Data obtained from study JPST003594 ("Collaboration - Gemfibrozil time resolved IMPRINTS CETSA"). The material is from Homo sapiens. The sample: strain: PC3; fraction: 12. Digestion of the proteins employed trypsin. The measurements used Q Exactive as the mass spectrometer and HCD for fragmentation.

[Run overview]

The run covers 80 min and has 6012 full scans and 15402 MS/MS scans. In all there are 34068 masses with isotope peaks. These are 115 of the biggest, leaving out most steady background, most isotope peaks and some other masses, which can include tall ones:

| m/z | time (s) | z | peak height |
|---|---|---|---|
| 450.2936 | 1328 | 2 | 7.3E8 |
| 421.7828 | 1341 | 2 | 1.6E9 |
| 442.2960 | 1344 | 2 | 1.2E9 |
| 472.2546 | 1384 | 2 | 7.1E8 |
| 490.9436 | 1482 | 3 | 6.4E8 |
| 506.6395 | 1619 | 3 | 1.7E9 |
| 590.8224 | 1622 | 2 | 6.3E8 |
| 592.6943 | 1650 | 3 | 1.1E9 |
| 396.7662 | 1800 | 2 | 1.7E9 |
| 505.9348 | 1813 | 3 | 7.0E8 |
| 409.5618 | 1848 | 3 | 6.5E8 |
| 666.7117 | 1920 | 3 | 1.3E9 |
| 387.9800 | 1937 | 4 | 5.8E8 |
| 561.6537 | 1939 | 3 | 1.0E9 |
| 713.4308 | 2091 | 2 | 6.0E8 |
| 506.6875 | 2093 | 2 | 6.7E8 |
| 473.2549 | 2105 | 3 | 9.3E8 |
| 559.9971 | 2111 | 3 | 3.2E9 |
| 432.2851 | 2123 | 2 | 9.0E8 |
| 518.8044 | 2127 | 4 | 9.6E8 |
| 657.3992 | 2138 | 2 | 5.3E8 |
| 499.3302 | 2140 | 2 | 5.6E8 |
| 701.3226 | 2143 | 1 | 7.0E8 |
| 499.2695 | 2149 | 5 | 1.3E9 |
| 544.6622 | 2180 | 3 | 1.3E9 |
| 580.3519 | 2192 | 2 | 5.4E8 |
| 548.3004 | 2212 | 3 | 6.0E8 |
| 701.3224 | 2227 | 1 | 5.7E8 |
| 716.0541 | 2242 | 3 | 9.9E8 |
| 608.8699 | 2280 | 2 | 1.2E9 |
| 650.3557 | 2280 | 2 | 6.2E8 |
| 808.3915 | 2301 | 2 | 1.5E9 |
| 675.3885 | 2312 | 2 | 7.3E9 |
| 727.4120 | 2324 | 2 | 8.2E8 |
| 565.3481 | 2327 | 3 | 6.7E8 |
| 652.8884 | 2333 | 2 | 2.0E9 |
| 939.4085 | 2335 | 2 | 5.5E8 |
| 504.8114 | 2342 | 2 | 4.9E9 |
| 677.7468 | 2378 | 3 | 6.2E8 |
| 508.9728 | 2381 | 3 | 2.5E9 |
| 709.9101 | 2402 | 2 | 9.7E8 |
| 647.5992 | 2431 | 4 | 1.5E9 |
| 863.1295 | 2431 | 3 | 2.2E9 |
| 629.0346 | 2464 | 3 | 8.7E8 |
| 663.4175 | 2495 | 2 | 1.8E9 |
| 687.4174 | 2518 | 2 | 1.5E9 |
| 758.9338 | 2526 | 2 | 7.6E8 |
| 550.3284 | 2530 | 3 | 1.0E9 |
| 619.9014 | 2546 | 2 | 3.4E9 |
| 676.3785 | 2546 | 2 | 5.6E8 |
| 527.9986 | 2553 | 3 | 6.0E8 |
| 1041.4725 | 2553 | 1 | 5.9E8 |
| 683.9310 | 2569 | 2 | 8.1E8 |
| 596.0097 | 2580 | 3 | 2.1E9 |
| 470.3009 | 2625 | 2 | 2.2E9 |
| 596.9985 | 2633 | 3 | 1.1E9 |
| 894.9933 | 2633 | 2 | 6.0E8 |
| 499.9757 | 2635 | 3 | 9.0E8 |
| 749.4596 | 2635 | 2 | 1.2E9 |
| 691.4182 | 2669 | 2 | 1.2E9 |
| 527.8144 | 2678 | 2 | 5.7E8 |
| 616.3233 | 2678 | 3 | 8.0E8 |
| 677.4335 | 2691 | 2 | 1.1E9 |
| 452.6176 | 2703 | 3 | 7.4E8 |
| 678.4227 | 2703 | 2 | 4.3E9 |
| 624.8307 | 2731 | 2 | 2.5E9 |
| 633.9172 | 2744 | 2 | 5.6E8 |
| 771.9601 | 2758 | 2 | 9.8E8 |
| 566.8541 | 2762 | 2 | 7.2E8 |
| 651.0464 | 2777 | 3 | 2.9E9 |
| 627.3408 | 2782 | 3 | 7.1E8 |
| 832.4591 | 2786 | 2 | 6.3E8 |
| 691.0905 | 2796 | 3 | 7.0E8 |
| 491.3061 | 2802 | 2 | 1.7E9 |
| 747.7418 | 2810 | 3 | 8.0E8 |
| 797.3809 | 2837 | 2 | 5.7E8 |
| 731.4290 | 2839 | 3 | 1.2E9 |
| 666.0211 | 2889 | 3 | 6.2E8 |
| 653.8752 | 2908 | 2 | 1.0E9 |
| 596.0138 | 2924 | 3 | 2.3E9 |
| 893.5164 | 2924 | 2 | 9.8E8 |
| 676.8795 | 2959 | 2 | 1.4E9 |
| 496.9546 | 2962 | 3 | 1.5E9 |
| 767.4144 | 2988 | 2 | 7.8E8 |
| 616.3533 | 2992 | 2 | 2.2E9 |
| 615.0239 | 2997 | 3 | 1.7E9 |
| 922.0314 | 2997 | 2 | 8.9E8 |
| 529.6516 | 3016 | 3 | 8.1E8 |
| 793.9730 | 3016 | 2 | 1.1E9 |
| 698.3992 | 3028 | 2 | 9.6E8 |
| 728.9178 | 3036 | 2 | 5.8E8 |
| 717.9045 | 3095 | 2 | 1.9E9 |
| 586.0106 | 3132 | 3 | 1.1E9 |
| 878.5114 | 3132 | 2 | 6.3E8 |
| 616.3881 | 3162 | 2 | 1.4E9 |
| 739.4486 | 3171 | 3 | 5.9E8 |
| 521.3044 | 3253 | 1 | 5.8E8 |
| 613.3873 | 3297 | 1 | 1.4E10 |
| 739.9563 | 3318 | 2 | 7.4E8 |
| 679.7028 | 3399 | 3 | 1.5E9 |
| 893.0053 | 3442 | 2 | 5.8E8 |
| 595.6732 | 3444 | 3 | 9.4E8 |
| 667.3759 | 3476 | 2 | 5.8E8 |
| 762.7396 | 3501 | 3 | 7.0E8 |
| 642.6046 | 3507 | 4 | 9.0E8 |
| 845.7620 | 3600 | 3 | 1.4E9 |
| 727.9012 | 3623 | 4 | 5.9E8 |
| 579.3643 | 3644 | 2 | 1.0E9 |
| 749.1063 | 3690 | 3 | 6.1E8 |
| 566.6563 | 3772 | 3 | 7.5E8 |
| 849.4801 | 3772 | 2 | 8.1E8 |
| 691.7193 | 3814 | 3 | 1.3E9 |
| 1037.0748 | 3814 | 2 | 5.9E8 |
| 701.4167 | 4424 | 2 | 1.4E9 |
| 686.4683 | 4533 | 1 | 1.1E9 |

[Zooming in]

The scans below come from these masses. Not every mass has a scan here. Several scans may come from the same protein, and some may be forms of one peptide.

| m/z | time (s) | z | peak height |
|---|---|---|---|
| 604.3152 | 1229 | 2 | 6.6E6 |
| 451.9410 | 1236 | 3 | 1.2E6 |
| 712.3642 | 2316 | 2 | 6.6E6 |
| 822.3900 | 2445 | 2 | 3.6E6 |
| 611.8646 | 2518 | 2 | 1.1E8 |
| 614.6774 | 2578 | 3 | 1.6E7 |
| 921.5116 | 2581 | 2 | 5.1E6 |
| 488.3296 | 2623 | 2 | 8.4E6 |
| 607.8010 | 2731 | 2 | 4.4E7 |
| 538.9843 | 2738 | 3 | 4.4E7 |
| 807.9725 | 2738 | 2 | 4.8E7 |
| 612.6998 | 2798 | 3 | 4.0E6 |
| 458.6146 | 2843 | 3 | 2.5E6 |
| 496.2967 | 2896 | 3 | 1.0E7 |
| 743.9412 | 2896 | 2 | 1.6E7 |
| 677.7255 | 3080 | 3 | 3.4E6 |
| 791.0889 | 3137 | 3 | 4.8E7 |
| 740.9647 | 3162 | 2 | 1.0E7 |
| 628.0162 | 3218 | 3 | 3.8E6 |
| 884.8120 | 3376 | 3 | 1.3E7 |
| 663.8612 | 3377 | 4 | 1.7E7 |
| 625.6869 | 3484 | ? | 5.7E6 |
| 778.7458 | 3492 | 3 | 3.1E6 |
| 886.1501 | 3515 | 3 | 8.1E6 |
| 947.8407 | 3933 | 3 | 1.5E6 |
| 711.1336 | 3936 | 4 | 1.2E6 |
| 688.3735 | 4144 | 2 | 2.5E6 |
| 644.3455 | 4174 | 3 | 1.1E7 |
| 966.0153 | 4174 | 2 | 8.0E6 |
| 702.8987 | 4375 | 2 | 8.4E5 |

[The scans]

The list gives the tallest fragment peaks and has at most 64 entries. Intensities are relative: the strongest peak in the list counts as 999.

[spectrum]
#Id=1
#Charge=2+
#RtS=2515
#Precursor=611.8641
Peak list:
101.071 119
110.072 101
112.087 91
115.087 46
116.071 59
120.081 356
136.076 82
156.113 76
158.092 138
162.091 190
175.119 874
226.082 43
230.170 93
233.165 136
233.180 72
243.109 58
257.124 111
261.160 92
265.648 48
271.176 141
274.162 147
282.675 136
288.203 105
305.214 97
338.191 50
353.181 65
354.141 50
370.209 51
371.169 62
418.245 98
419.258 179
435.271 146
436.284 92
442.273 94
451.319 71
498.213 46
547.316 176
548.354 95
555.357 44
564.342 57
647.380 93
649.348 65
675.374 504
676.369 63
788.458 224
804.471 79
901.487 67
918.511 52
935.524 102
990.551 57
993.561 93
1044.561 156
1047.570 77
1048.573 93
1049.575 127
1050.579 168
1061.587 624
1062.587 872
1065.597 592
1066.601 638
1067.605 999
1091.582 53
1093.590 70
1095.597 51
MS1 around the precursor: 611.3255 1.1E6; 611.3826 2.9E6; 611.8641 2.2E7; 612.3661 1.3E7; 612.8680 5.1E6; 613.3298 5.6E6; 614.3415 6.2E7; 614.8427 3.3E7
Suggested sequence: [TMTpro]-NQQIFLR
Estimated probability: 0.99
Protein: Growth factor receptor-bound protein 2 (GRB2, P62993)
Marked peaks:
immonium Q: 101.071
immonium R-NH3: 112.087
immonium F: 120.081
y1-NH3: 158.092
y1: 175.119
y2-NH3: 271.176
y2: 288.203
tag ion: 305.214
internal-QQI: 370.209
y3-NH3: 418.245
b1: 419.258
y3: 435.271
b2: 547.316
y4: 548.354
a3: 647.380
b3: 675.374
b4: 788.458
y6: 804.471
b5: 935.524

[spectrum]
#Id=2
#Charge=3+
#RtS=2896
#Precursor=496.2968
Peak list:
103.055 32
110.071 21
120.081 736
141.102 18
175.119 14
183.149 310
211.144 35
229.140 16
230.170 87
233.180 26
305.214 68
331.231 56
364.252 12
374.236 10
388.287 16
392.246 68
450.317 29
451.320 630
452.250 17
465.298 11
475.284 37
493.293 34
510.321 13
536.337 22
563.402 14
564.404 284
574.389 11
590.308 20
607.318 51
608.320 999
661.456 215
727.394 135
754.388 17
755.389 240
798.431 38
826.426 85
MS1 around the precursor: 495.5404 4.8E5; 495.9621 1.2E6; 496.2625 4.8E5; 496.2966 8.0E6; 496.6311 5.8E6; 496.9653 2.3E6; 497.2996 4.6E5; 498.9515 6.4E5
Suggested sequence: [TMTpro]-STDFAPIK[TMTpro]
Estimated probability: 0.99
Protein: Microtubule-associated protein 1B (MAP1B, P46821)
Marked peaks:
immonium F: 120.081
internal-PI-CO: 183.149
internal-PI: 211.144
tag ion: 305.214
y3++: 331.231
a1: 364.252
b1: 392.246
y1: 451.320
a2: 465.298
b2-H2O: 475.284
b2: 493.293
y2: 564.404
b3-H2O: 590.308
b3: 608.320
y3: 661.456
a4: 727.394
b4: 755.389
a5: 798.431
b5: 826.426

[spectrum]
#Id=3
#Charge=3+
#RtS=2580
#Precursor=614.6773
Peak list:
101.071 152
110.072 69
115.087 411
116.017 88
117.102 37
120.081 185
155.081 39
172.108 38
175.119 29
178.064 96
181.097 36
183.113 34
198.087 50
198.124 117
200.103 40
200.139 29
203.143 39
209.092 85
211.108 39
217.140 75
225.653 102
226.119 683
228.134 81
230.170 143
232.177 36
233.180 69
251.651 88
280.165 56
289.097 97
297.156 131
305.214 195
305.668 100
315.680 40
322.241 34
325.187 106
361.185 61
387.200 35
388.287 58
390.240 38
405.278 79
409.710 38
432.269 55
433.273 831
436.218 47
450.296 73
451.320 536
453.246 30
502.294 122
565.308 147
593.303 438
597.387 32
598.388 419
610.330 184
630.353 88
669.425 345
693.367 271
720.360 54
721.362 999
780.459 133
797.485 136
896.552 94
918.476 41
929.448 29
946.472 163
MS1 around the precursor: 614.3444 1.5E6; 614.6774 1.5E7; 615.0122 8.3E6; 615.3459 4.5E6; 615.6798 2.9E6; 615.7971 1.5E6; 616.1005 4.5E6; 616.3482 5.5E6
Suggested sequence: [TMTpro]-QC[Carbamidomethyl]QPQVQAFK[TMTpro]
Estimated probability: 0.99
Protein: Cytochrome c oxidase assembly factor 4 homolog, mitochondrial (COA4, Q9NYJ1)
Marked peaks:
immonium Q: 101.071
immonium F: 120.081
internal-QA-CO: 172.108
internal-QP-CO: 198.124
internal-QA: 200.103
internal-QV-CO: 200.139
internal-QP: 226.119
internal-QV: 228.134
internal-C[Carbamidomethyl]Q: 289.097
tag ion: 305.214
internal-PQV: 325.187
a1: 405.278
b1: 433.273
y1: 451.320
internal-QPQV: 453.246
a2: 565.308
b2: 593.303
y2: 598.388
y3: 669.425
a3: 693.367
b3: 721.362
y4-NH3: 780.459
y4: 797.485
y5: 896.552
a5: 918.476
b5-NH3: 929.448
b5: 946.472

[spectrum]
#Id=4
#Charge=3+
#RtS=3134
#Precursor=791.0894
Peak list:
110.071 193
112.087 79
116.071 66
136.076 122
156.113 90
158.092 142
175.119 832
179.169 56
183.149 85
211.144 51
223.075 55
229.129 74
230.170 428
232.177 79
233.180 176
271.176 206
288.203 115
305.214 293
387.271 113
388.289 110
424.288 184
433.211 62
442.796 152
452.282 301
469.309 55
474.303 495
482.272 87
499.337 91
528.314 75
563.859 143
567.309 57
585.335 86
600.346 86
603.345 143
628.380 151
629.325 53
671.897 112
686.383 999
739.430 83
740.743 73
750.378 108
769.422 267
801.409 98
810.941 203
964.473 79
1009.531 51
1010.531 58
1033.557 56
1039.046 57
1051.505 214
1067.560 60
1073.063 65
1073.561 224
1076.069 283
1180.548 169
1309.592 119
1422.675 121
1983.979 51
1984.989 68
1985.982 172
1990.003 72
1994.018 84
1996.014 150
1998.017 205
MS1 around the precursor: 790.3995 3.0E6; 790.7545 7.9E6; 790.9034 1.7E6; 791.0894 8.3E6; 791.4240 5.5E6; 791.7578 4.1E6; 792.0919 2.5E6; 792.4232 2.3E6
Suggested sequence: [TMTpro]-FK[TMTpro]LEESYDM[Oxidation]ESVLR isolated at M+1
Estimated probability: 0.99
Protein: Serpin B6 (SERPINB6, P35237)
Marked peaks:
immonium R-NH3: 112.087
immonium Y: 136.076
y1-NH3: 158.092
y1: 175.119
y2-NH3: 271.176
y2: 288.203
tag ion: 305.214
y3: 387.271
a1: 424.288
y7++: 433.211
b2++: 442.796
b1: 452.282
y4: 474.303
b3++: 499.337
b4++: 563.859
y5-H2O: 585.335
y5: 603.345
b5++: 628.380
b6++: 671.897
y6-CH4SO: 686.383
y6: 750.378
precursor-CH4SO+++: 769.422
y7-CH4SO: 801.409
b8++: 810.941
y8-CH4SO: 964.473
y9-CH4SO: 1051.505
y10-CH4SO: 1180.548
y11-CH4SO: 1309.592
y12-CH4SO: 1422.675
b11: 1983.979
b11 isotope: 1984.989

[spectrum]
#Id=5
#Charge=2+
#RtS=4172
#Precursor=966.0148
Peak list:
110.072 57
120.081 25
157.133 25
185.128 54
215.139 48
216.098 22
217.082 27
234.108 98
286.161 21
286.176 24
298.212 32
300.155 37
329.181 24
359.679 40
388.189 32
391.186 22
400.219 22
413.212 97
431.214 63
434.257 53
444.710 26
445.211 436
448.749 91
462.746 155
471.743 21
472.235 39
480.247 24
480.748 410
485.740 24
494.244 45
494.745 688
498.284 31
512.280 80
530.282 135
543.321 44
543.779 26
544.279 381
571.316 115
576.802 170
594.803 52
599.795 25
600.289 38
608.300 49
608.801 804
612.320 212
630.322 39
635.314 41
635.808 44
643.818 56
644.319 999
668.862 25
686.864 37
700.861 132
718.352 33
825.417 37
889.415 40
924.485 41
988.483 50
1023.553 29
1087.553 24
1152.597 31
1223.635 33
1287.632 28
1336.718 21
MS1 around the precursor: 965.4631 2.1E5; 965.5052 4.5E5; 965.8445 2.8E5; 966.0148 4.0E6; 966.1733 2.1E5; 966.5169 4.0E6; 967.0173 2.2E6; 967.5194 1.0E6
Suggested sequence: [TMTpro]-EHM[Oxidation]GNVVEALIALTN
Estimated probability: 0.99
Protein: Huntingtin-interacting protein K (HYPK, Q9NX55)
Marked peaks:
immonium H: 110.072
internal-AL-CO: 157.133
internal-AL: 185.128
internal-LT: 215.139
y2-H2O: 216.098
y2-NH3: 217.082
y2: 234.108
internal-ALT: 286.176
internal-ALI: 298.212
internal-VEA: 300.155
y3-H2O: 329.181
y4-H2O: 400.219
b1: 434.257
a2: 543.321
b7++: 544.279
b2: 571.316
b8-H2O++: 599.795
b8-NH3++: 600.289
b8++: 608.801
b9-H2O++: 635.314
b9-NH3++: 635.808
b9++: 644.319
b10++: 700.861
b3: 718.352
b5-CH4SO: 825.417
b5: 889.415
b6-CH4SO: 924.485
b6: 988.483
b7-CH4SO: 1023.553
b7: 1087.553
b8-CH4SO: 1152.597
b9-CH4SO: 1223.635
b9: 1287.632
b10-CH4SO: 1336.718

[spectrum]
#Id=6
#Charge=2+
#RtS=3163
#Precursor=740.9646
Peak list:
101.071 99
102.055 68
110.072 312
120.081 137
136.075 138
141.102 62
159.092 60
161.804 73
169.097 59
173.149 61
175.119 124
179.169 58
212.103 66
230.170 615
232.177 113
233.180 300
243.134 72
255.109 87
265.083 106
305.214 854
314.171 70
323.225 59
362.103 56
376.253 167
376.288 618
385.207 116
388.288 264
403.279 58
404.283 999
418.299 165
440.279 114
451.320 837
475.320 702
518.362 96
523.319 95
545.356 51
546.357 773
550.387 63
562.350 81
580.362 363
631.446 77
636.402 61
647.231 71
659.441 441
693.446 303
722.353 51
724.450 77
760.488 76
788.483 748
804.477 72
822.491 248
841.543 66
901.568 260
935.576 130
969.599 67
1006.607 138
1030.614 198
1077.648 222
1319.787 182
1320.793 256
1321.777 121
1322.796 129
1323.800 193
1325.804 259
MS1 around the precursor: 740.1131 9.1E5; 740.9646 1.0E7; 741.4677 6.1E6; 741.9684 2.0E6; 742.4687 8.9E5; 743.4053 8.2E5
Suggested sequence: [TMTpro]-VAALEIEK[TMTpro]
Estimated probability: 0.99
Protein: Protein VAC14 homolog (VAC14, Q08AM6)
Marked peaks:
immonium E: 102.055
internal-LE: 243.134
tag ion: 305.214
internal-ALE: 314.171
a1: 376.288
internal-AALE: 385.207
b1: 404.283
y1: 451.320
b2: 475.320
a3: 518.362
b3: 546.357
y2-H2O: 562.350
y2: 580.362
a4: 631.446
b4: 659.441
y3: 693.446
a5: 760.488
b5: 788.483
y4-H2O: 804.477
y4: 822.491
b6: 901.568
y5: 935.576
y6: 1006.607
b7: 1030.614
y7: 1077.648

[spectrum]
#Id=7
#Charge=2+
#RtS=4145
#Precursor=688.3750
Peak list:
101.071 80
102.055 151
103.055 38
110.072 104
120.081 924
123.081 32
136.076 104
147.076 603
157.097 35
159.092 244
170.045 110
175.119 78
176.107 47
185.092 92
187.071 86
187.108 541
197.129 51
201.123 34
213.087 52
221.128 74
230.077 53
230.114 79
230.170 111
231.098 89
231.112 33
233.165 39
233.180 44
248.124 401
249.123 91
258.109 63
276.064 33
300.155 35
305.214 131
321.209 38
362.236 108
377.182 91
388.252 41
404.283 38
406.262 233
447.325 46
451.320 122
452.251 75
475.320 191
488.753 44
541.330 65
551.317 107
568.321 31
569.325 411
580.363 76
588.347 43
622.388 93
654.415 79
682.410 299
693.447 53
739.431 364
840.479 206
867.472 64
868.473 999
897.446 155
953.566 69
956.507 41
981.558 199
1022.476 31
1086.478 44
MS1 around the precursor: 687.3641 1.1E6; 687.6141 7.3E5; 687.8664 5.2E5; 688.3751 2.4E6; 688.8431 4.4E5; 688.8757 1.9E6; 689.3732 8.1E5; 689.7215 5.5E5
Suggested sequence: [TMTpro]-TYIGEIFTQ
Estimated probability: 0.99
Protein: Serpin B6 (SERPINB6, P35237)
Marked peaks:
immonium Q: 101.071
immonium E: 102.055
immonium F: 120.081
immonium Y: 136.076
y1: 147.076
internal-GE: 187.071
internal-FT-CO: 221.128
y2-H2O: 230.114
y2-NH3: 231.098
internal-FT-H2O: 231.112
y2: 248.124
internal-FT: 249.123
internal-IGE: 300.155
tag ion: 305.214
y3-H2O: 377.182
b1: 406.262
a2: 541.330
b2-H2O: 551.317
b2: 569.325
a3: 654.415
b3: 682.410
b4: 739.431
a5: 840.479
b5: 868.473
a6: 953.566
b6: 981.558

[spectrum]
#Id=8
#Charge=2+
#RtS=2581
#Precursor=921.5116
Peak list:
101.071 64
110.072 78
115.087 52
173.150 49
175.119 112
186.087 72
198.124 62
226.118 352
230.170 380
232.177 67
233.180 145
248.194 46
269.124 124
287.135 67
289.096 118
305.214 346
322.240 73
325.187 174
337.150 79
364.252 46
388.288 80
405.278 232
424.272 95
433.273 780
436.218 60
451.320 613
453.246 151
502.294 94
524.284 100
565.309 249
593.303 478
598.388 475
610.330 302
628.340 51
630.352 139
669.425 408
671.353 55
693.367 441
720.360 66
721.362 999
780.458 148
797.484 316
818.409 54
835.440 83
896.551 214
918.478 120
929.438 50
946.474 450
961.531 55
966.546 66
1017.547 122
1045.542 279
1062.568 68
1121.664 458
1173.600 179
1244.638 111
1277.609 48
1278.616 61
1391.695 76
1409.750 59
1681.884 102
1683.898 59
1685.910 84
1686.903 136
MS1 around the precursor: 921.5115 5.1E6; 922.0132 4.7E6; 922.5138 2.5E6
Same neutral mass as scan 3, at another charge and at about the same time. Recurring here: scan 3's b2, b3, b5, y1, y2, y3, y4 and y5.
Suggested sequence: [TMTpro]-QC[Carbamidomethyl]QPQVQAFK[TMTpro]
Estimated probability: 0.99
Protein: Cytochrome c oxidase assembly factor 4 homolog, mitochondrial (COA4, Q9NYJ1)
Marked peaks:
immonium Q: 101.071
internal-QP-CO: 198.124
internal-QP: 226.118
internal-C[Carbamidomethyl]Q: 289.096
tag ion: 305.214
internal-PQV: 325.187
a1: 405.278
b1: 433.273
y1: 451.320
internal-QPQV: 453.246
internal-PQVQA: 524.284
a2: 565.309
b2: 593.303
y2: 598.388
y3: 669.425
internal-PQVQAF: 671.353
a3: 693.367
b3: 721.362
y4-NH3: 780.458
y4: 797.484
b4: 818.409
y5: 896.551
a5: 918.478
b5-NH3: 929.438
b5: 946.474
a6: 1017.547
b6: 1045.542
y7: 1121.664
b7: 1173.600
b8: 1244.638
b9: 1391.695
y9: 1409.750

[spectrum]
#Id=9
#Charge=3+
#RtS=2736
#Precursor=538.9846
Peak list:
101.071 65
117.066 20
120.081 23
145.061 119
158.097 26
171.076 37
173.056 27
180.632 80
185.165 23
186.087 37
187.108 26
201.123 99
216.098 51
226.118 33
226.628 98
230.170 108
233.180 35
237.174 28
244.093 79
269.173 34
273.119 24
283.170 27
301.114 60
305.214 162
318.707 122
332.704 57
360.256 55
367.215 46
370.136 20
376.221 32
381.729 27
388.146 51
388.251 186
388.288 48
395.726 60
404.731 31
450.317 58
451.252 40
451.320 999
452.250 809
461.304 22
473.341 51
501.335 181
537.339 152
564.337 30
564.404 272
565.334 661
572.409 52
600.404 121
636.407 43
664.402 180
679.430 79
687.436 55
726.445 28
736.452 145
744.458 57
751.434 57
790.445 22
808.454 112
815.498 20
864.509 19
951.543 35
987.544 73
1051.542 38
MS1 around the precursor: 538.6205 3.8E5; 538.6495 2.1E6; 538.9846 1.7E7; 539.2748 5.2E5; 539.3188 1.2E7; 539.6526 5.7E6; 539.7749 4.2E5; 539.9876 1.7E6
Suggested sequence: [TMTpro]-M[Oxidation]LVSGAGDIK[TMTpro]
Estimated probability: 0.99
Protein: T-complex protein 1 subunit zeta (CCT6A, P40227) (or a close relative)
Marked peaks:
internal-SG-CO: 117.066
internal-SG: 145.061
internal-GD: 173.056
internal-GAG: 186.087
internal-VS: 187.108
internal-SGA: 216.098
internal-AGD: 244.093
internal-SGAG: 273.119
internal-GAGD: 301.114
tag ion: 305.214
y1: 451.320
b1: 452.250
b2-CH4SO: 501.335
a2: 537.339
y2: 564.404
b2: 565.334
b3-CH4SO: 600.404
a3: 636.407
b3: 664.402
y3: 679.430
b4-CH4SO: 687.436
y4: 736.452
b5-CH4SO: 744.458
b4: 751.434
b5-H2O: 790.445
b5: 808.454
b6-CH4SO: 815.498
y6: 864.509
y7: 951.543
b8-CH4SO: 987.544
b8: 1051.542

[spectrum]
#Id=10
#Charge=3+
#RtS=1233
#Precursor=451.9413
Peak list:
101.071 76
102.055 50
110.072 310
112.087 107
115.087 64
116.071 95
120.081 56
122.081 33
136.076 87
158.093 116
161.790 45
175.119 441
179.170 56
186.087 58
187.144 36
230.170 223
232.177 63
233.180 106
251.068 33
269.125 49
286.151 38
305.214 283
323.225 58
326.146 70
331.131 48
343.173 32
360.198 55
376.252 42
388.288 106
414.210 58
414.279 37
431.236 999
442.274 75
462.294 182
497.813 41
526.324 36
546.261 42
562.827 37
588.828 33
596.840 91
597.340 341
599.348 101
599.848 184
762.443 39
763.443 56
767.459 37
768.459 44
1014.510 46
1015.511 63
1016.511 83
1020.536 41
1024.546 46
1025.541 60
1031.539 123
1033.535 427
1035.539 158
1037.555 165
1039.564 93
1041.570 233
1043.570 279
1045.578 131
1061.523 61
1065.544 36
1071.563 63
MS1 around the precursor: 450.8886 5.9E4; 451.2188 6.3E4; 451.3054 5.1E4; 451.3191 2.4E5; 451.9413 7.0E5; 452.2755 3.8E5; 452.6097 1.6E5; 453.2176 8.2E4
Suggested sequence: [TMTpro]-AK[TMTpro]DAGQR
Estimated probability: 0.99
Protein: Proliferation-associated protein 2G4 (PA2G4, Q9UQ80)
Marked peaks:
immonium Q: 101.071
immonium R-NH3: 112.087
y1-NH3: 158.093
y1: 175.119
y2-NH3: 286.151
tag ion: 305.214
y3-NH3: 343.173
y3: 360.198
b1: 376.252
y4-NH3: 414.210
y4: 431.236
b3++: 462.294
b4++: 497.813
b5++: 526.324
y5: 546.261

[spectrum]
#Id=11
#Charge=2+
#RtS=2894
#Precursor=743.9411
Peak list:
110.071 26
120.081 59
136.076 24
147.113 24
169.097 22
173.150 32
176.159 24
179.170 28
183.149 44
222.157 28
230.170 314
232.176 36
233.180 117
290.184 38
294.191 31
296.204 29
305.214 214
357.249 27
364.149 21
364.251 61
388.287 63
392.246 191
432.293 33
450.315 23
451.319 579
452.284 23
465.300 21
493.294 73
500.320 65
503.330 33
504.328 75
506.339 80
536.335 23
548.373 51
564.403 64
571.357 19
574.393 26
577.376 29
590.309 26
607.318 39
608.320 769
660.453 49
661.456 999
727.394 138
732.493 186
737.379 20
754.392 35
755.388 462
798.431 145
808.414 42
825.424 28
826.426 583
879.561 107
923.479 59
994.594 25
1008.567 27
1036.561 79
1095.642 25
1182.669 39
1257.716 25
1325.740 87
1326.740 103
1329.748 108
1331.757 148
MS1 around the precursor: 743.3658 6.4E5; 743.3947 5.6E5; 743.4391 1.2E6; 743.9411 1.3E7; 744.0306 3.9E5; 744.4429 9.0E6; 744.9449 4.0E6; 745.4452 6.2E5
The same neutral mass as scan 2, at another charge and at about the same time. Recurring here: that scan's b1, b2, b3, b4, b5, y1, y2 and y3.
Suggested sequence: [TMTpro]-STDFAPIK[TMTpro]
Estimated probability: 0.99
Protein: Microtubule-associated protein 1B (MAP1B, P46821)
Marked peaks:
immonium F: 120.081
internal-AP: 169.097
tag ion: 305.214
internal-TDF: 364.149
a1: 364.251
b1: 392.246
y1: 451.319
a2: 465.300
b2: 493.294
y2: 564.403
b3-H2O: 590.309
b3: 608.320
y3: 661.456
a4: 727.394
y4: 732.493
b4-H2O: 737.379
b4: 755.388
a5: 798.431
b5-H2O: 808.414
b5: 826.426
y5: 879.561
b6: 923.479
y6: 994.594
a7: 1008.567
b7: 1036.561
y7: 1095.642

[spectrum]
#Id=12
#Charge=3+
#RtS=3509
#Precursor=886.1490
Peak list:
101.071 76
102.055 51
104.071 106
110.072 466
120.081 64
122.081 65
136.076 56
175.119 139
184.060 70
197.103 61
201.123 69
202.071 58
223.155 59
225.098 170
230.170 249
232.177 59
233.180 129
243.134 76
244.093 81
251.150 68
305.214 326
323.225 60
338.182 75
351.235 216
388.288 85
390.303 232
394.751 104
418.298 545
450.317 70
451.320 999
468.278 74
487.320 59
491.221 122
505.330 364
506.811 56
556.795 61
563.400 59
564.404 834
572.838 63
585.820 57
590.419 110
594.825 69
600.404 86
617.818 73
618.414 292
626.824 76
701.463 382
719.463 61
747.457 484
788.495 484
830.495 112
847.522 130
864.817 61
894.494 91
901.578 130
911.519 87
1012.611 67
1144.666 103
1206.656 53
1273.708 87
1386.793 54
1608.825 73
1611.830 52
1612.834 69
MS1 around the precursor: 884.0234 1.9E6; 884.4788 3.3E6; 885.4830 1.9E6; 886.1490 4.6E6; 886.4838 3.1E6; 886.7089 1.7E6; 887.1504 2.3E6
Suggested sequence: unknown

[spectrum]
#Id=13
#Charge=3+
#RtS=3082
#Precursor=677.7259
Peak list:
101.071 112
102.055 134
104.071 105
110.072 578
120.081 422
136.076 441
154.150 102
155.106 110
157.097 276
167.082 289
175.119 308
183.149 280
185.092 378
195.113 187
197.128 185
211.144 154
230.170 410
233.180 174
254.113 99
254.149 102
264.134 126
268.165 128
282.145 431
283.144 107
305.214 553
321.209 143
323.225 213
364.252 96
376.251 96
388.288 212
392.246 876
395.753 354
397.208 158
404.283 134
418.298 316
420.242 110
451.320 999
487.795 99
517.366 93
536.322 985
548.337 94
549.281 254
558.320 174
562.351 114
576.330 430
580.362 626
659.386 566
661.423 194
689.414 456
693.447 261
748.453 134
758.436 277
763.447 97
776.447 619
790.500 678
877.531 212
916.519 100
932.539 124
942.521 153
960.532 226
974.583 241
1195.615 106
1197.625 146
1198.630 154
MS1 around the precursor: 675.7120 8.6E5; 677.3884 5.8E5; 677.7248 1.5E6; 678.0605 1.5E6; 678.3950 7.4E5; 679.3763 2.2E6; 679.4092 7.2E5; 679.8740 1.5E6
Suggested sequence: [TMTpro]-SPSLSPSPPSPLEK[TMTpro]
Estimated probability: 0.99
Protein: Microtubule-associated protein 1B (MAP1B, P46821)
Marked peaks:
immonium E: 102.055
internal-PS-CO: 157.097
internal-PS-H2O: 167.082
internal-PL-CO: 183.149
internal-PS: 185.092
internal-PP: 195.113
internal-PL: 211.144
internal-PSP-H2O: 264.134
internal-PSP: 282.145
tag ion: 305.214
a1: 364.252
b1: 392.246
y4++: 395.753
y1: 451.320
y6++: 487.795
y7++: 536.322
a3: 548.337
b3-H2O: 558.320
y2-H2O: 562.351
b3: 576.330
y2: 580.362
a4: 661.423
b4: 689.414
y3: 693.447
a5: 748.453
b5-H2O: 758.436
b5: 776.447
y4: 790.500
y5: 877.531
a7: 932.539
b7-H2O: 942.521
b7: 960.532
y6: 974.583

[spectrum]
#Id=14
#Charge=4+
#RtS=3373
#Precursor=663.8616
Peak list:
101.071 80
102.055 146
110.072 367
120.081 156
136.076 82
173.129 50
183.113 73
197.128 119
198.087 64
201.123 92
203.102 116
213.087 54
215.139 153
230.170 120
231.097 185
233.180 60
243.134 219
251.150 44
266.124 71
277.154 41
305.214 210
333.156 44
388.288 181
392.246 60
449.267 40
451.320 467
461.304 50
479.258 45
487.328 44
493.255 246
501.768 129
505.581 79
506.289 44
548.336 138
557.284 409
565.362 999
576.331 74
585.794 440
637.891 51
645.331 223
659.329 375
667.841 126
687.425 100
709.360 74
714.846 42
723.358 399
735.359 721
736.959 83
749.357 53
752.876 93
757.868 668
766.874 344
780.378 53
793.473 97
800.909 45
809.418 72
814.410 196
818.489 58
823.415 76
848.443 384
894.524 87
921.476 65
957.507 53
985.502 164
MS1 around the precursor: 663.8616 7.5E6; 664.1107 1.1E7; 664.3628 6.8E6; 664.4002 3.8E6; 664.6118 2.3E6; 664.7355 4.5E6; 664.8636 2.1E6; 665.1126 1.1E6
Suggested sequence: [TMTpro]-SGGGGDIHQGFQSLLTEVNK[TMTpro]
Estimated probability: 0.99
Protein: Serpin B6 (SERPINB6, P35237)
Marked peaks:
immonium Q: 101.071
immonium E: 102.055
immonium H: 110.072
immonium F: 120.081
internal-SL-CO: 173.129
internal-SL-H2O: 183.113
internal-LT-H2O: 197.128
internal-SL: 201.123
internal-TE-CO: 203.102
internal-TE-H2O: 213.087
internal-LT: 215.139
internal-TE: 231.097
internal-IH: 251.150
internal-HQ: 266.124
tag ion: 305.214
internal-QGF: 333.156
b1: 392.246
b2: 449.267
y1: 451.320
b8++: 493.255
b3: 506.289
y2-NH3: 548.336
b9++: 557.284
y2: 565.362
b10++: 585.794
b11++: 659.329
b12-NH3++: 714.846
b12++: 723.358
b6: 735.359
b13-H2O++: 757.868
b13++: 766.874
y4: 793.473
b14-H2O++: 814.410
b14++: 823.415
b7: 848.443
y5: 894.524
b16-H2O++: 921.476
a8: 957.507
b8: 985.502

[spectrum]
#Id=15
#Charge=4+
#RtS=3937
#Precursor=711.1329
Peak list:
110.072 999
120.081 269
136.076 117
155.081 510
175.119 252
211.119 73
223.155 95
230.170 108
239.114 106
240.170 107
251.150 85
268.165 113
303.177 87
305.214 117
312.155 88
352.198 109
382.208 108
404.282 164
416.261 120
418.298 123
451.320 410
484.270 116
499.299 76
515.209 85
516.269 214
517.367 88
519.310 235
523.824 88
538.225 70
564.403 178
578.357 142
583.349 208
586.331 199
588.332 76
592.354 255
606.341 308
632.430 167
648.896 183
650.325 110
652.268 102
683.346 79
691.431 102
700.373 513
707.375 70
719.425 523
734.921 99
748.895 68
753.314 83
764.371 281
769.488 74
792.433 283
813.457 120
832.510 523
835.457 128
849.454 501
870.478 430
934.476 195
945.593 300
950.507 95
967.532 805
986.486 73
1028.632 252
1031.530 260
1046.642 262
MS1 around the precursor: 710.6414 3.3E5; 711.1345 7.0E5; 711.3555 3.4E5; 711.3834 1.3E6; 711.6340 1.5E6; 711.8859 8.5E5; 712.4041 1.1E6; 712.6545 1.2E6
Suggested sequence: [TMTpro]-VDSILLTHIGDDNLPGINSM[Oxidation]LQR
Estimated probability: 0.99
Protein: Microtubule-associated protein 1B (MAP1B, P46821)
Marked peaks:
immonium H: 110.072
internal-PG: 155.081
y1: 175.119
internal-TH-CO: 211.119
internal-HI-CO: 223.155
internal-TH: 239.114
internal-HI: 251.150
internal-LPG: 268.165
y2: 303.177
tag ion: 305.214
internal-LTH: 352.198
internal-NLPG: 382.208
b1: 404.282
y3: 416.261
y9-CH4SO++: 484.270
y4-CH4SO: 499.299
y9++: 516.269
b2: 519.310
b8-H2O++: 583.349
y5-CH4SO: 586.331
b3-H2O: 588.332
b8++: 592.354
b3: 606.341
b9++: 648.896
y5: 650.325
a4: 691.431
y6-CH4SO: 700.373
b4: 719.425
b11++: 734.921
y6: 764.371
b12++: 792.433
y7-CH4SO: 813.457
b5: 832.510
b13++: 849.454
y8-CH4SO: 870.478
y8: 934.476
b6: 945.593
y9-CH4SO: 967.532
b7-H2O: 1028.632
y9: 1031.530
b7: 1046.642

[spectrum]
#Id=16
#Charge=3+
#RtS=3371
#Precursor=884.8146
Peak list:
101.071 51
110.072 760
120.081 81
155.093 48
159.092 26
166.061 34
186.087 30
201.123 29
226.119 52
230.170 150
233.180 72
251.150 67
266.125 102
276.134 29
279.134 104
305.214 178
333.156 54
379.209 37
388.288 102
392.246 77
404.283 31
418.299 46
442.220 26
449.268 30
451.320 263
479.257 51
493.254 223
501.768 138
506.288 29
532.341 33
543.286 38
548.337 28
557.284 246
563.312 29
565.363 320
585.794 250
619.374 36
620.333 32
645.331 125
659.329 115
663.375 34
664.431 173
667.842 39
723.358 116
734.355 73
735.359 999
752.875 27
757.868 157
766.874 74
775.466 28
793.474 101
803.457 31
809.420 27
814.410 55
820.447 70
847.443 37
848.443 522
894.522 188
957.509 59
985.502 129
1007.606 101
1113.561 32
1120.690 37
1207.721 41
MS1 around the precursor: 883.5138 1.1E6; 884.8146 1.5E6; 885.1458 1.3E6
Same neutral mass as scan 14, at another charge and at about the same time. The peaks in common include scan 14's b10++, b11++, b12++, b13++, y1, y2, y4 and y5.
Suggested sequence: [TMTpro]-SGGGGDIHQGFQSLLTEVNK[TMTpro]
Estimated probability: 0.99
Protein: Serpin B6 (SERPINB6, P35237)
Marked peaks:
immonium Q: 101.071
immonium H: 110.072
immonium F: 120.081
internal-QG: 186.087
internal-SL: 201.123
internal-IH: 251.150
internal-HQ: 266.125
internal-FQ: 276.134
tag ion: 305.214
internal-QGF: 333.156
internal-IHQ: 379.209
b1: 392.246
b2: 449.268
y1: 451.320
b8++: 493.254
b3: 506.288
y2-NH3: 548.337
b9++: 557.284
b4: 563.312
y2: 565.363
b10++: 585.794
b5: 620.333
b11++: 659.329
y3: 664.431
b12++: 723.358
b6: 735.359
b13-H2O++: 757.868
b13++: 766.874
y4-H2O: 775.466
y4: 793.474
b14-H2O++: 814.410
a7: 820.447
b7: 848.443
y5: 894.522
a8: 957.509
b8: 985.502
y6: 1007.606
b9: 1113.561
y7: 1120.690
y8: 1207.721

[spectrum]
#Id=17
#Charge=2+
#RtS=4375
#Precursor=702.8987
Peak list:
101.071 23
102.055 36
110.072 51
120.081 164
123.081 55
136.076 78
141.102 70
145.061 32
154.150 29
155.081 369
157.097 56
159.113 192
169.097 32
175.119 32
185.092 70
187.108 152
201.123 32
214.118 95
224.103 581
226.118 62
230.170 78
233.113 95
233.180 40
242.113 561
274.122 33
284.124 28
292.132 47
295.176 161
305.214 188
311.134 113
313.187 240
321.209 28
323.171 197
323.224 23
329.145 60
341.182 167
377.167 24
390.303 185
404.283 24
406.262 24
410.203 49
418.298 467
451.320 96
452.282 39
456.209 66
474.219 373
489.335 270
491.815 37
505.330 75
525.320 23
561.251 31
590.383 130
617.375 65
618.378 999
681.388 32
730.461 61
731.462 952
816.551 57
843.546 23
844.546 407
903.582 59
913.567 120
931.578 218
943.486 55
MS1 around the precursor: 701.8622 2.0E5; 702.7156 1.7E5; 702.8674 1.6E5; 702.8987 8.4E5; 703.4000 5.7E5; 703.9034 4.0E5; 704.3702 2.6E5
Suggested sequence: [TMTpro]-IAELLSPGSVD
Estimated probability: 0.99
Protein: Serpin B6 (SERPINB6, P35237)
Marked peaks:
immonium E: 102.055
internal-GS: 145.061
internal-PG: 155.081
internal-SP-CO: 157.097
internal-SV-CO: 159.113
internal-SV-H2O: 169.097
internal-SP: 185.092
internal-SV: 187.108
internal-LS: 201.123
internal-SPG-H2O: 224.103
y2: 233.113
internal-SPG: 242.113
tag ion: 305.214
internal-SPGS: 329.145
internal-PGSV: 341.182
y4: 377.167
a1: 390.303
b1: 418.298
y5-H2O: 456.209
y5: 474.219
b2: 489.335
y6: 561.251
a3: 590.383
b3: 618.378
b4: 731.462
a5: 816.551
b5: 844.546
a6: 903.582
b6-H2O: 913.567
b6: 931.578

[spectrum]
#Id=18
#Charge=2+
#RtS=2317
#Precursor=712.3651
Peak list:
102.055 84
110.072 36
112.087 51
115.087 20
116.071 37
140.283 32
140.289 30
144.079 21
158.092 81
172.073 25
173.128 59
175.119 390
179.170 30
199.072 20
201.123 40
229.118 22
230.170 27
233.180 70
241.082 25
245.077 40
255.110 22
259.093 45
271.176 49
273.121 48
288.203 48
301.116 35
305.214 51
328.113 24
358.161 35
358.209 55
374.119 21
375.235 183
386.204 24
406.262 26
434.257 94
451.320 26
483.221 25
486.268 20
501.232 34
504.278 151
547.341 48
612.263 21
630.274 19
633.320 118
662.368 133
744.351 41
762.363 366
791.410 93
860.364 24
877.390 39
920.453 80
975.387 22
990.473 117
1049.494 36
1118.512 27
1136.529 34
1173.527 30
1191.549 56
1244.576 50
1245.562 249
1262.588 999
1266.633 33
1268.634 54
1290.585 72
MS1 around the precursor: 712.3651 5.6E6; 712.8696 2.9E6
Suggested sequence: [TMTpro]-ELDEEESIR
Estimated probability: 0.99
Protein: KIF-binding protein (KIFBP, Q96EK5)
Marked peaks:
immonium E: 102.055
immonium R-NH3: 112.087
y1-NH3: 158.092
internal-SI-CO: 173.128
y1: 175.119
internal-SI: 201.123
internal-LD: 229.118
internal-EE-H2O: 241.082
internal-DE: 245.077
internal-EE: 259.093
y2-NH3: 271.176
y2: 288.203
tag ion: 305.214
internal-LDE: 358.161
y3-NH3: 358.209
internal-DEE: 374.119
y3: 375.235
a1: 406.262
b1: 434.257
y4-H2O: 486.268
y4: 504.278
b2: 547.341
y5: 633.320
b3: 662.368
y6-H2O: 744.351
y6: 762.363
b4: 791.410
y7-NH3: 860.364
y7: 877.390
b5: 920.453
y8: 990.473
b6: 1049.494
b7-H2O: 1118.512
b7: 1136.529

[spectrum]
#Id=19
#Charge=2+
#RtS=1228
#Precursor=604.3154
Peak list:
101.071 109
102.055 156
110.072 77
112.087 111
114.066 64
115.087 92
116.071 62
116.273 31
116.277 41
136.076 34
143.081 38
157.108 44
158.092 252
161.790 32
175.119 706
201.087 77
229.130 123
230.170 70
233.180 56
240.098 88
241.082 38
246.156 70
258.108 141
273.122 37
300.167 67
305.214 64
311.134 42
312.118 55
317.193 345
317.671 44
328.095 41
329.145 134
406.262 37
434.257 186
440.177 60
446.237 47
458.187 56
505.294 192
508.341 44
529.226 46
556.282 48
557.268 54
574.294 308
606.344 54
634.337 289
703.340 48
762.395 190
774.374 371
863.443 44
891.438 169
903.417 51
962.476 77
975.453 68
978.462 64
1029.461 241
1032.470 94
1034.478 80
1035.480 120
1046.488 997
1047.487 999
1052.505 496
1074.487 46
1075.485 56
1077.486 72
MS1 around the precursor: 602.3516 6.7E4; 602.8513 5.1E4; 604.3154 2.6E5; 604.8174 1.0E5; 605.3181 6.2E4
Suggested sequence: [TMTpro]-EAEQEAAR
Estimated probability: 0.99
Protein: Plectin (PLEC, Q15149)
Marked peaks:
immonium Q: 101.071
immonium E: 102.055
immonium R-NH3: 112.087
internal-AA-CO: 115.087
internal-AA: 143.081
y1-H2O: 157.108
y1-NH3: 158.092
y1: 175.119
internal-AE: 201.087
y2-NH3: 229.130
internal-EQ-H2O: 240.098
y2: 246.156
internal-EQ: 258.108
y3-NH3: 300.167
tag ion: 305.214
internal-AEQ-H2O: 311.134
y3: 317.193
internal-AEQ: 329.145
a1: 406.262
b1: 434.257
y4: 446.237
internal-AEQE: 458.187
b2: 505.294
y5-H2O: 556.282
y5-NH3: 557.268
y5: 574.294
a3: 606.344
b3: 634.337
y6: 703.340
b4: 762.395
y7: 774.374
a5: 863.443
b5: 891.438
b6: 962.476

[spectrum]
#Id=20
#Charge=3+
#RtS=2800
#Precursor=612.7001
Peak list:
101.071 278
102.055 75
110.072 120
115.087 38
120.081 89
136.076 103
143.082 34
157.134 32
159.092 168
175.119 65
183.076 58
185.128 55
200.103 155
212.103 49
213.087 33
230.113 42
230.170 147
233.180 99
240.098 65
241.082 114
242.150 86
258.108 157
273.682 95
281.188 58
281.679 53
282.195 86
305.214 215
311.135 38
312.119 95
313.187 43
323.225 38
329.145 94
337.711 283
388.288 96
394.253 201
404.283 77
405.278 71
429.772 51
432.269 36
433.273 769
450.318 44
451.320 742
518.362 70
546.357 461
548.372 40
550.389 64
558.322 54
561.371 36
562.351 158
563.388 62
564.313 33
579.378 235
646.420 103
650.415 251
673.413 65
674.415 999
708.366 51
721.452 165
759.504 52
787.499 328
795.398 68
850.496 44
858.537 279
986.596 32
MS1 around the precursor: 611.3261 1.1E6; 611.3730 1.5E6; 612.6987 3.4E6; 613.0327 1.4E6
Suggested sequence: [TMTpro]-QLQLAQEAAQK[TMTpro]
Estimated probability: 0.99
Protein: Plectin (PLEC, Q15149)
Marked peaks:
immonium Q: 101.071
immonium E: 102.055
internal-AA-CO: 115.087
internal-AA: 143.082
internal-LA-CO: 157.134
internal-LA: 185.128
internal-AQ: 200.103
internal-QE-CO: 230.113
internal-QE-H2O: 240.098
internal-LQ: 242.150
internal-QE: 258.108
y2-NH3++: 281.679
tag ion: 305.214
internal-AQE-H2O: 311.135
internal-QLA: 313.187
internal-AQE: 329.145
a1: 405.278
b1: 433.273
y1: 451.320
a2: 518.362
b2: 546.357
y2-H2O: 561.371
y2-NH3: 562.351
y2: 579.378
a3: 646.420
y3: 650.415
b3: 674.415
y4: 721.452
a4: 759.504
b4: 787.499
y5: 850.496
b5: 858.537
b6: 986.596

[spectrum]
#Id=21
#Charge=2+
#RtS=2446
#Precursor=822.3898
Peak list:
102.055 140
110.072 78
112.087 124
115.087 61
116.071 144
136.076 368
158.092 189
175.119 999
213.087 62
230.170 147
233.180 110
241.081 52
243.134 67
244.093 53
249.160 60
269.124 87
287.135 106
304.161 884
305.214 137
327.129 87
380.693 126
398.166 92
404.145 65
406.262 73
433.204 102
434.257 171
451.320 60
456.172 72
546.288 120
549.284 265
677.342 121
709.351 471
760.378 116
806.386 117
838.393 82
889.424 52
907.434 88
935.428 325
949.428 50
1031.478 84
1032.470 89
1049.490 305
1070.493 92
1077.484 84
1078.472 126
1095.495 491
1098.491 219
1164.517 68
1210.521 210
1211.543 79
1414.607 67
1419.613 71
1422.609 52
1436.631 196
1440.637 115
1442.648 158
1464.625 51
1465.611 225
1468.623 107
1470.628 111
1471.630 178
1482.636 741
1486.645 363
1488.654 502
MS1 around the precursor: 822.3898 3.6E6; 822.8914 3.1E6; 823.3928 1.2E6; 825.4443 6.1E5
Suggested sequence: no peptide assigned

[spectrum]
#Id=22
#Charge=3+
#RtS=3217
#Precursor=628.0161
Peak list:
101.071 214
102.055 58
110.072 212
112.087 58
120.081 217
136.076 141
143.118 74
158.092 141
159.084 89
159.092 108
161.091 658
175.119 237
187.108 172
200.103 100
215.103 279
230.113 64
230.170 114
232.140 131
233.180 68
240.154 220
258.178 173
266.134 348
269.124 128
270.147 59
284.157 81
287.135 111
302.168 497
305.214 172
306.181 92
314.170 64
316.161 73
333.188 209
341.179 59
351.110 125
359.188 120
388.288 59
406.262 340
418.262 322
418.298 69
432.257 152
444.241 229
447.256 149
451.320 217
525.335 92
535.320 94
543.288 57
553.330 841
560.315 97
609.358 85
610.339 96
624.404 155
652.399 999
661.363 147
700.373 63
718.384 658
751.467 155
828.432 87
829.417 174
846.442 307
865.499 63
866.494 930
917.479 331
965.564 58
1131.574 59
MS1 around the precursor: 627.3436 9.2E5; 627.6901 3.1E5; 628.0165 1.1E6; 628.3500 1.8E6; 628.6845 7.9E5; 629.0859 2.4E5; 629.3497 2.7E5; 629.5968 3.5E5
Suggested sequence: [TMTpro]-TFVVDVAQGTQVTGR
Estimated probability: 0.99
Protein: Proliferation-associated protein 2G4 (PA2G4, Q9UQ80)
Marked peaks:
immonium Q: 101.071
immonium R-NH3: 112.087
immonium F: 120.081
y1-NH3: 158.092
y1: 175.119
internal-VD-CO: 187.108
internal-AQ: 200.103
internal-VD: 215.103
internal-TQ: 230.113
y2: 232.140
internal-QGT-H2O: 269.124
internal-QGT: 287.135
tag ion: 305.214
internal-VVD: 314.170
y3-NH3: 316.161
y3: 333.188
b1: 406.262
y4: 432.257
a2: 525.335
b2-H2O: 535.320
y5-NH3: 543.288
b2: 553.330
y5: 560.315
a3: 624.404
b3: 652.399
y6: 661.363
y7-H2O: 700.373
y7: 718.384
b4: 751.467
y8-H2O: 828.432
y8-NH3: 829.417
y8: 846.442
b5: 866.494
y9: 917.479
b6: 965.564
y11: 1131.574

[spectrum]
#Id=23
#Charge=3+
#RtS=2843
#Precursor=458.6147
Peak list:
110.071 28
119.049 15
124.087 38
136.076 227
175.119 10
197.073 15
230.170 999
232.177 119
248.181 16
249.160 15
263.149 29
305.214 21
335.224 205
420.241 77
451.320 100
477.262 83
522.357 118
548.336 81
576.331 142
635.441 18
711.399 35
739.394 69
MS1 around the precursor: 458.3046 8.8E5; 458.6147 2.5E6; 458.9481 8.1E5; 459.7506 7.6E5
Suggested sequence: [TMTpro]-AAEYIAK[TMTpro]
Estimated probability: 0.98
Protein: N-chimaerin (CHN1, P15882)
Marked peaks:
immonium Y: 136.076
tag ion: 305.214
y1: 451.320
y2: 522.357
a3: 548.336
b3: 576.331
y3: 635.441
a4: 711.399
b4: 739.394

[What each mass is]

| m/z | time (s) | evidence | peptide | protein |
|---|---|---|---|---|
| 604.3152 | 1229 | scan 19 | [TMTpro]-EAEQEAAR | PLEC |
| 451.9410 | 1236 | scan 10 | [TMTpro]-AK[TMTpro]DAGQR | PA2G4 |
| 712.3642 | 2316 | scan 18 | [TMTpro]-ELDEEESIR | KIFBP |
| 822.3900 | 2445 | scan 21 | not assigned | - |
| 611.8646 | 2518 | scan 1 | [TMTpro]-NQQIFLR | GRB2 |
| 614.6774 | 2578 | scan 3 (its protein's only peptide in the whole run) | [TMTpro]-QC[Carbamidomethyl]QPQVQAFK[TMTpro] | COA4 (rests on one peptide) |
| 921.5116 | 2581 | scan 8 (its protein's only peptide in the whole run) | [TMTpro]-QC[Carbamidomethyl]QPQVQAFK[TMTpro] | COA4 (rests on one peptide) |
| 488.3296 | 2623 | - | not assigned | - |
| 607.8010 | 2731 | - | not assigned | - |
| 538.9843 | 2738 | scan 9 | [TMTpro]-M[Oxidation]LVSGAGDIK[TMTpro] | CCT6A (or a close relative) |
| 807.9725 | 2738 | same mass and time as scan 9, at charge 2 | [TMTpro]-M[Oxidation]LVSGAGDIK[TMTpro] | CCT6A (or a close relative) |
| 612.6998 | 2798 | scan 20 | [TMTpro]-QLQLAQEAAQK[TMTpro] | PLEC |
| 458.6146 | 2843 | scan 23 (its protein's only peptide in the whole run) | [TMTpro]-AAEYIAK[TMTpro] | CHN1 (rests on one peptide) |
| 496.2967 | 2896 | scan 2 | [TMTpro]-STDFAPIK[TMTpro] | MAP1B |
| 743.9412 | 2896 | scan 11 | [TMTpro]-STDFAPIK[TMTpro] | MAP1B |
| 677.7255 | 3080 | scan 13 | [TMTpro]-SPSLSPSPPSPLEK[TMTpro] | MAP1B |
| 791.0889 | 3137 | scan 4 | [TMTpro]-FK[TMTpro]LEESYDM[Oxidation]ESVLR isolated at M+1 | SERPINB6 |
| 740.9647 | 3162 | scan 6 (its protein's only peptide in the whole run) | [TMTpro]-VAALEIEK[TMTpro] | VAC14 (rests on one peptide) |
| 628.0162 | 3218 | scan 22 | [TMTpro]-TFVVDVAQGTQVTGR | PA2G4 |
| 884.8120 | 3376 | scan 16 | [TMTpro]-SGGGGDIHQGFQSLLTEVNK[TMTpro] | SERPINB6 |
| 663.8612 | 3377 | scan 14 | [TMTpro]-SGGGGDIHQGFQSLLTEVNK[TMTpro] | SERPINB6 |
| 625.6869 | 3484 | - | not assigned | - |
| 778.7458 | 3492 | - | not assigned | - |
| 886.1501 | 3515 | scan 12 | not assigned | - |
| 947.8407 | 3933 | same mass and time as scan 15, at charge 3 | [TMTpro]-VDSILLTHIGDDNLPGINSM[Oxidation]LQR | MAP1B |
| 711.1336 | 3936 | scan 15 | [TMTpro]-VDSILLTHIGDDNLPGINSM[Oxidation]LQR | MAP1B |
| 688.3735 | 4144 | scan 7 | [TMTpro]-TYIGEIFTQ | SERPINB6 |
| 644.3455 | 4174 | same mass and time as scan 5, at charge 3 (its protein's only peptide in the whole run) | [TMTpro]-EHM[Oxidation]GNVVEALIALTN | HYPK (rests on one peptide) |
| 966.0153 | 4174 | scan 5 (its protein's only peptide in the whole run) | [TMTpro]-EHM[Oxidation]GNVVEALIALTN | HYPK (rests on one peptide) |
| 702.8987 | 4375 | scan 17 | [TMTpro]-IAELLSPGSVD | SERPINB6 |

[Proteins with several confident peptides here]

- Scans 2, 11, 13 and 15: 3 peptides of Microtubule-associated protein 1B (MAP1B, P46821). These scans cover residues 304-326, 1256-1269 and 1462-1469 of its 2468 residues.
- Scans 4, 7, 14, 16 and 17: 4 peptides of Serpin B6 (SERPINB6, P35237). These scans cover residues 62-81, 146-156, 209-217 and 274-287 of its 376 residues.
- Scans 10 and 22: 2 peptides of Proliferation-associated protein 2G4 (PA2G4, Q9UQ80). These scans cover residues 124-138 and 237-243 of its 394 residues.
- Scans 19 and 20: 2 peptides of Plectin (PLEC, Q15149). These scans cover residues 2172-2182 and 2278-2285 of its 4684 residues.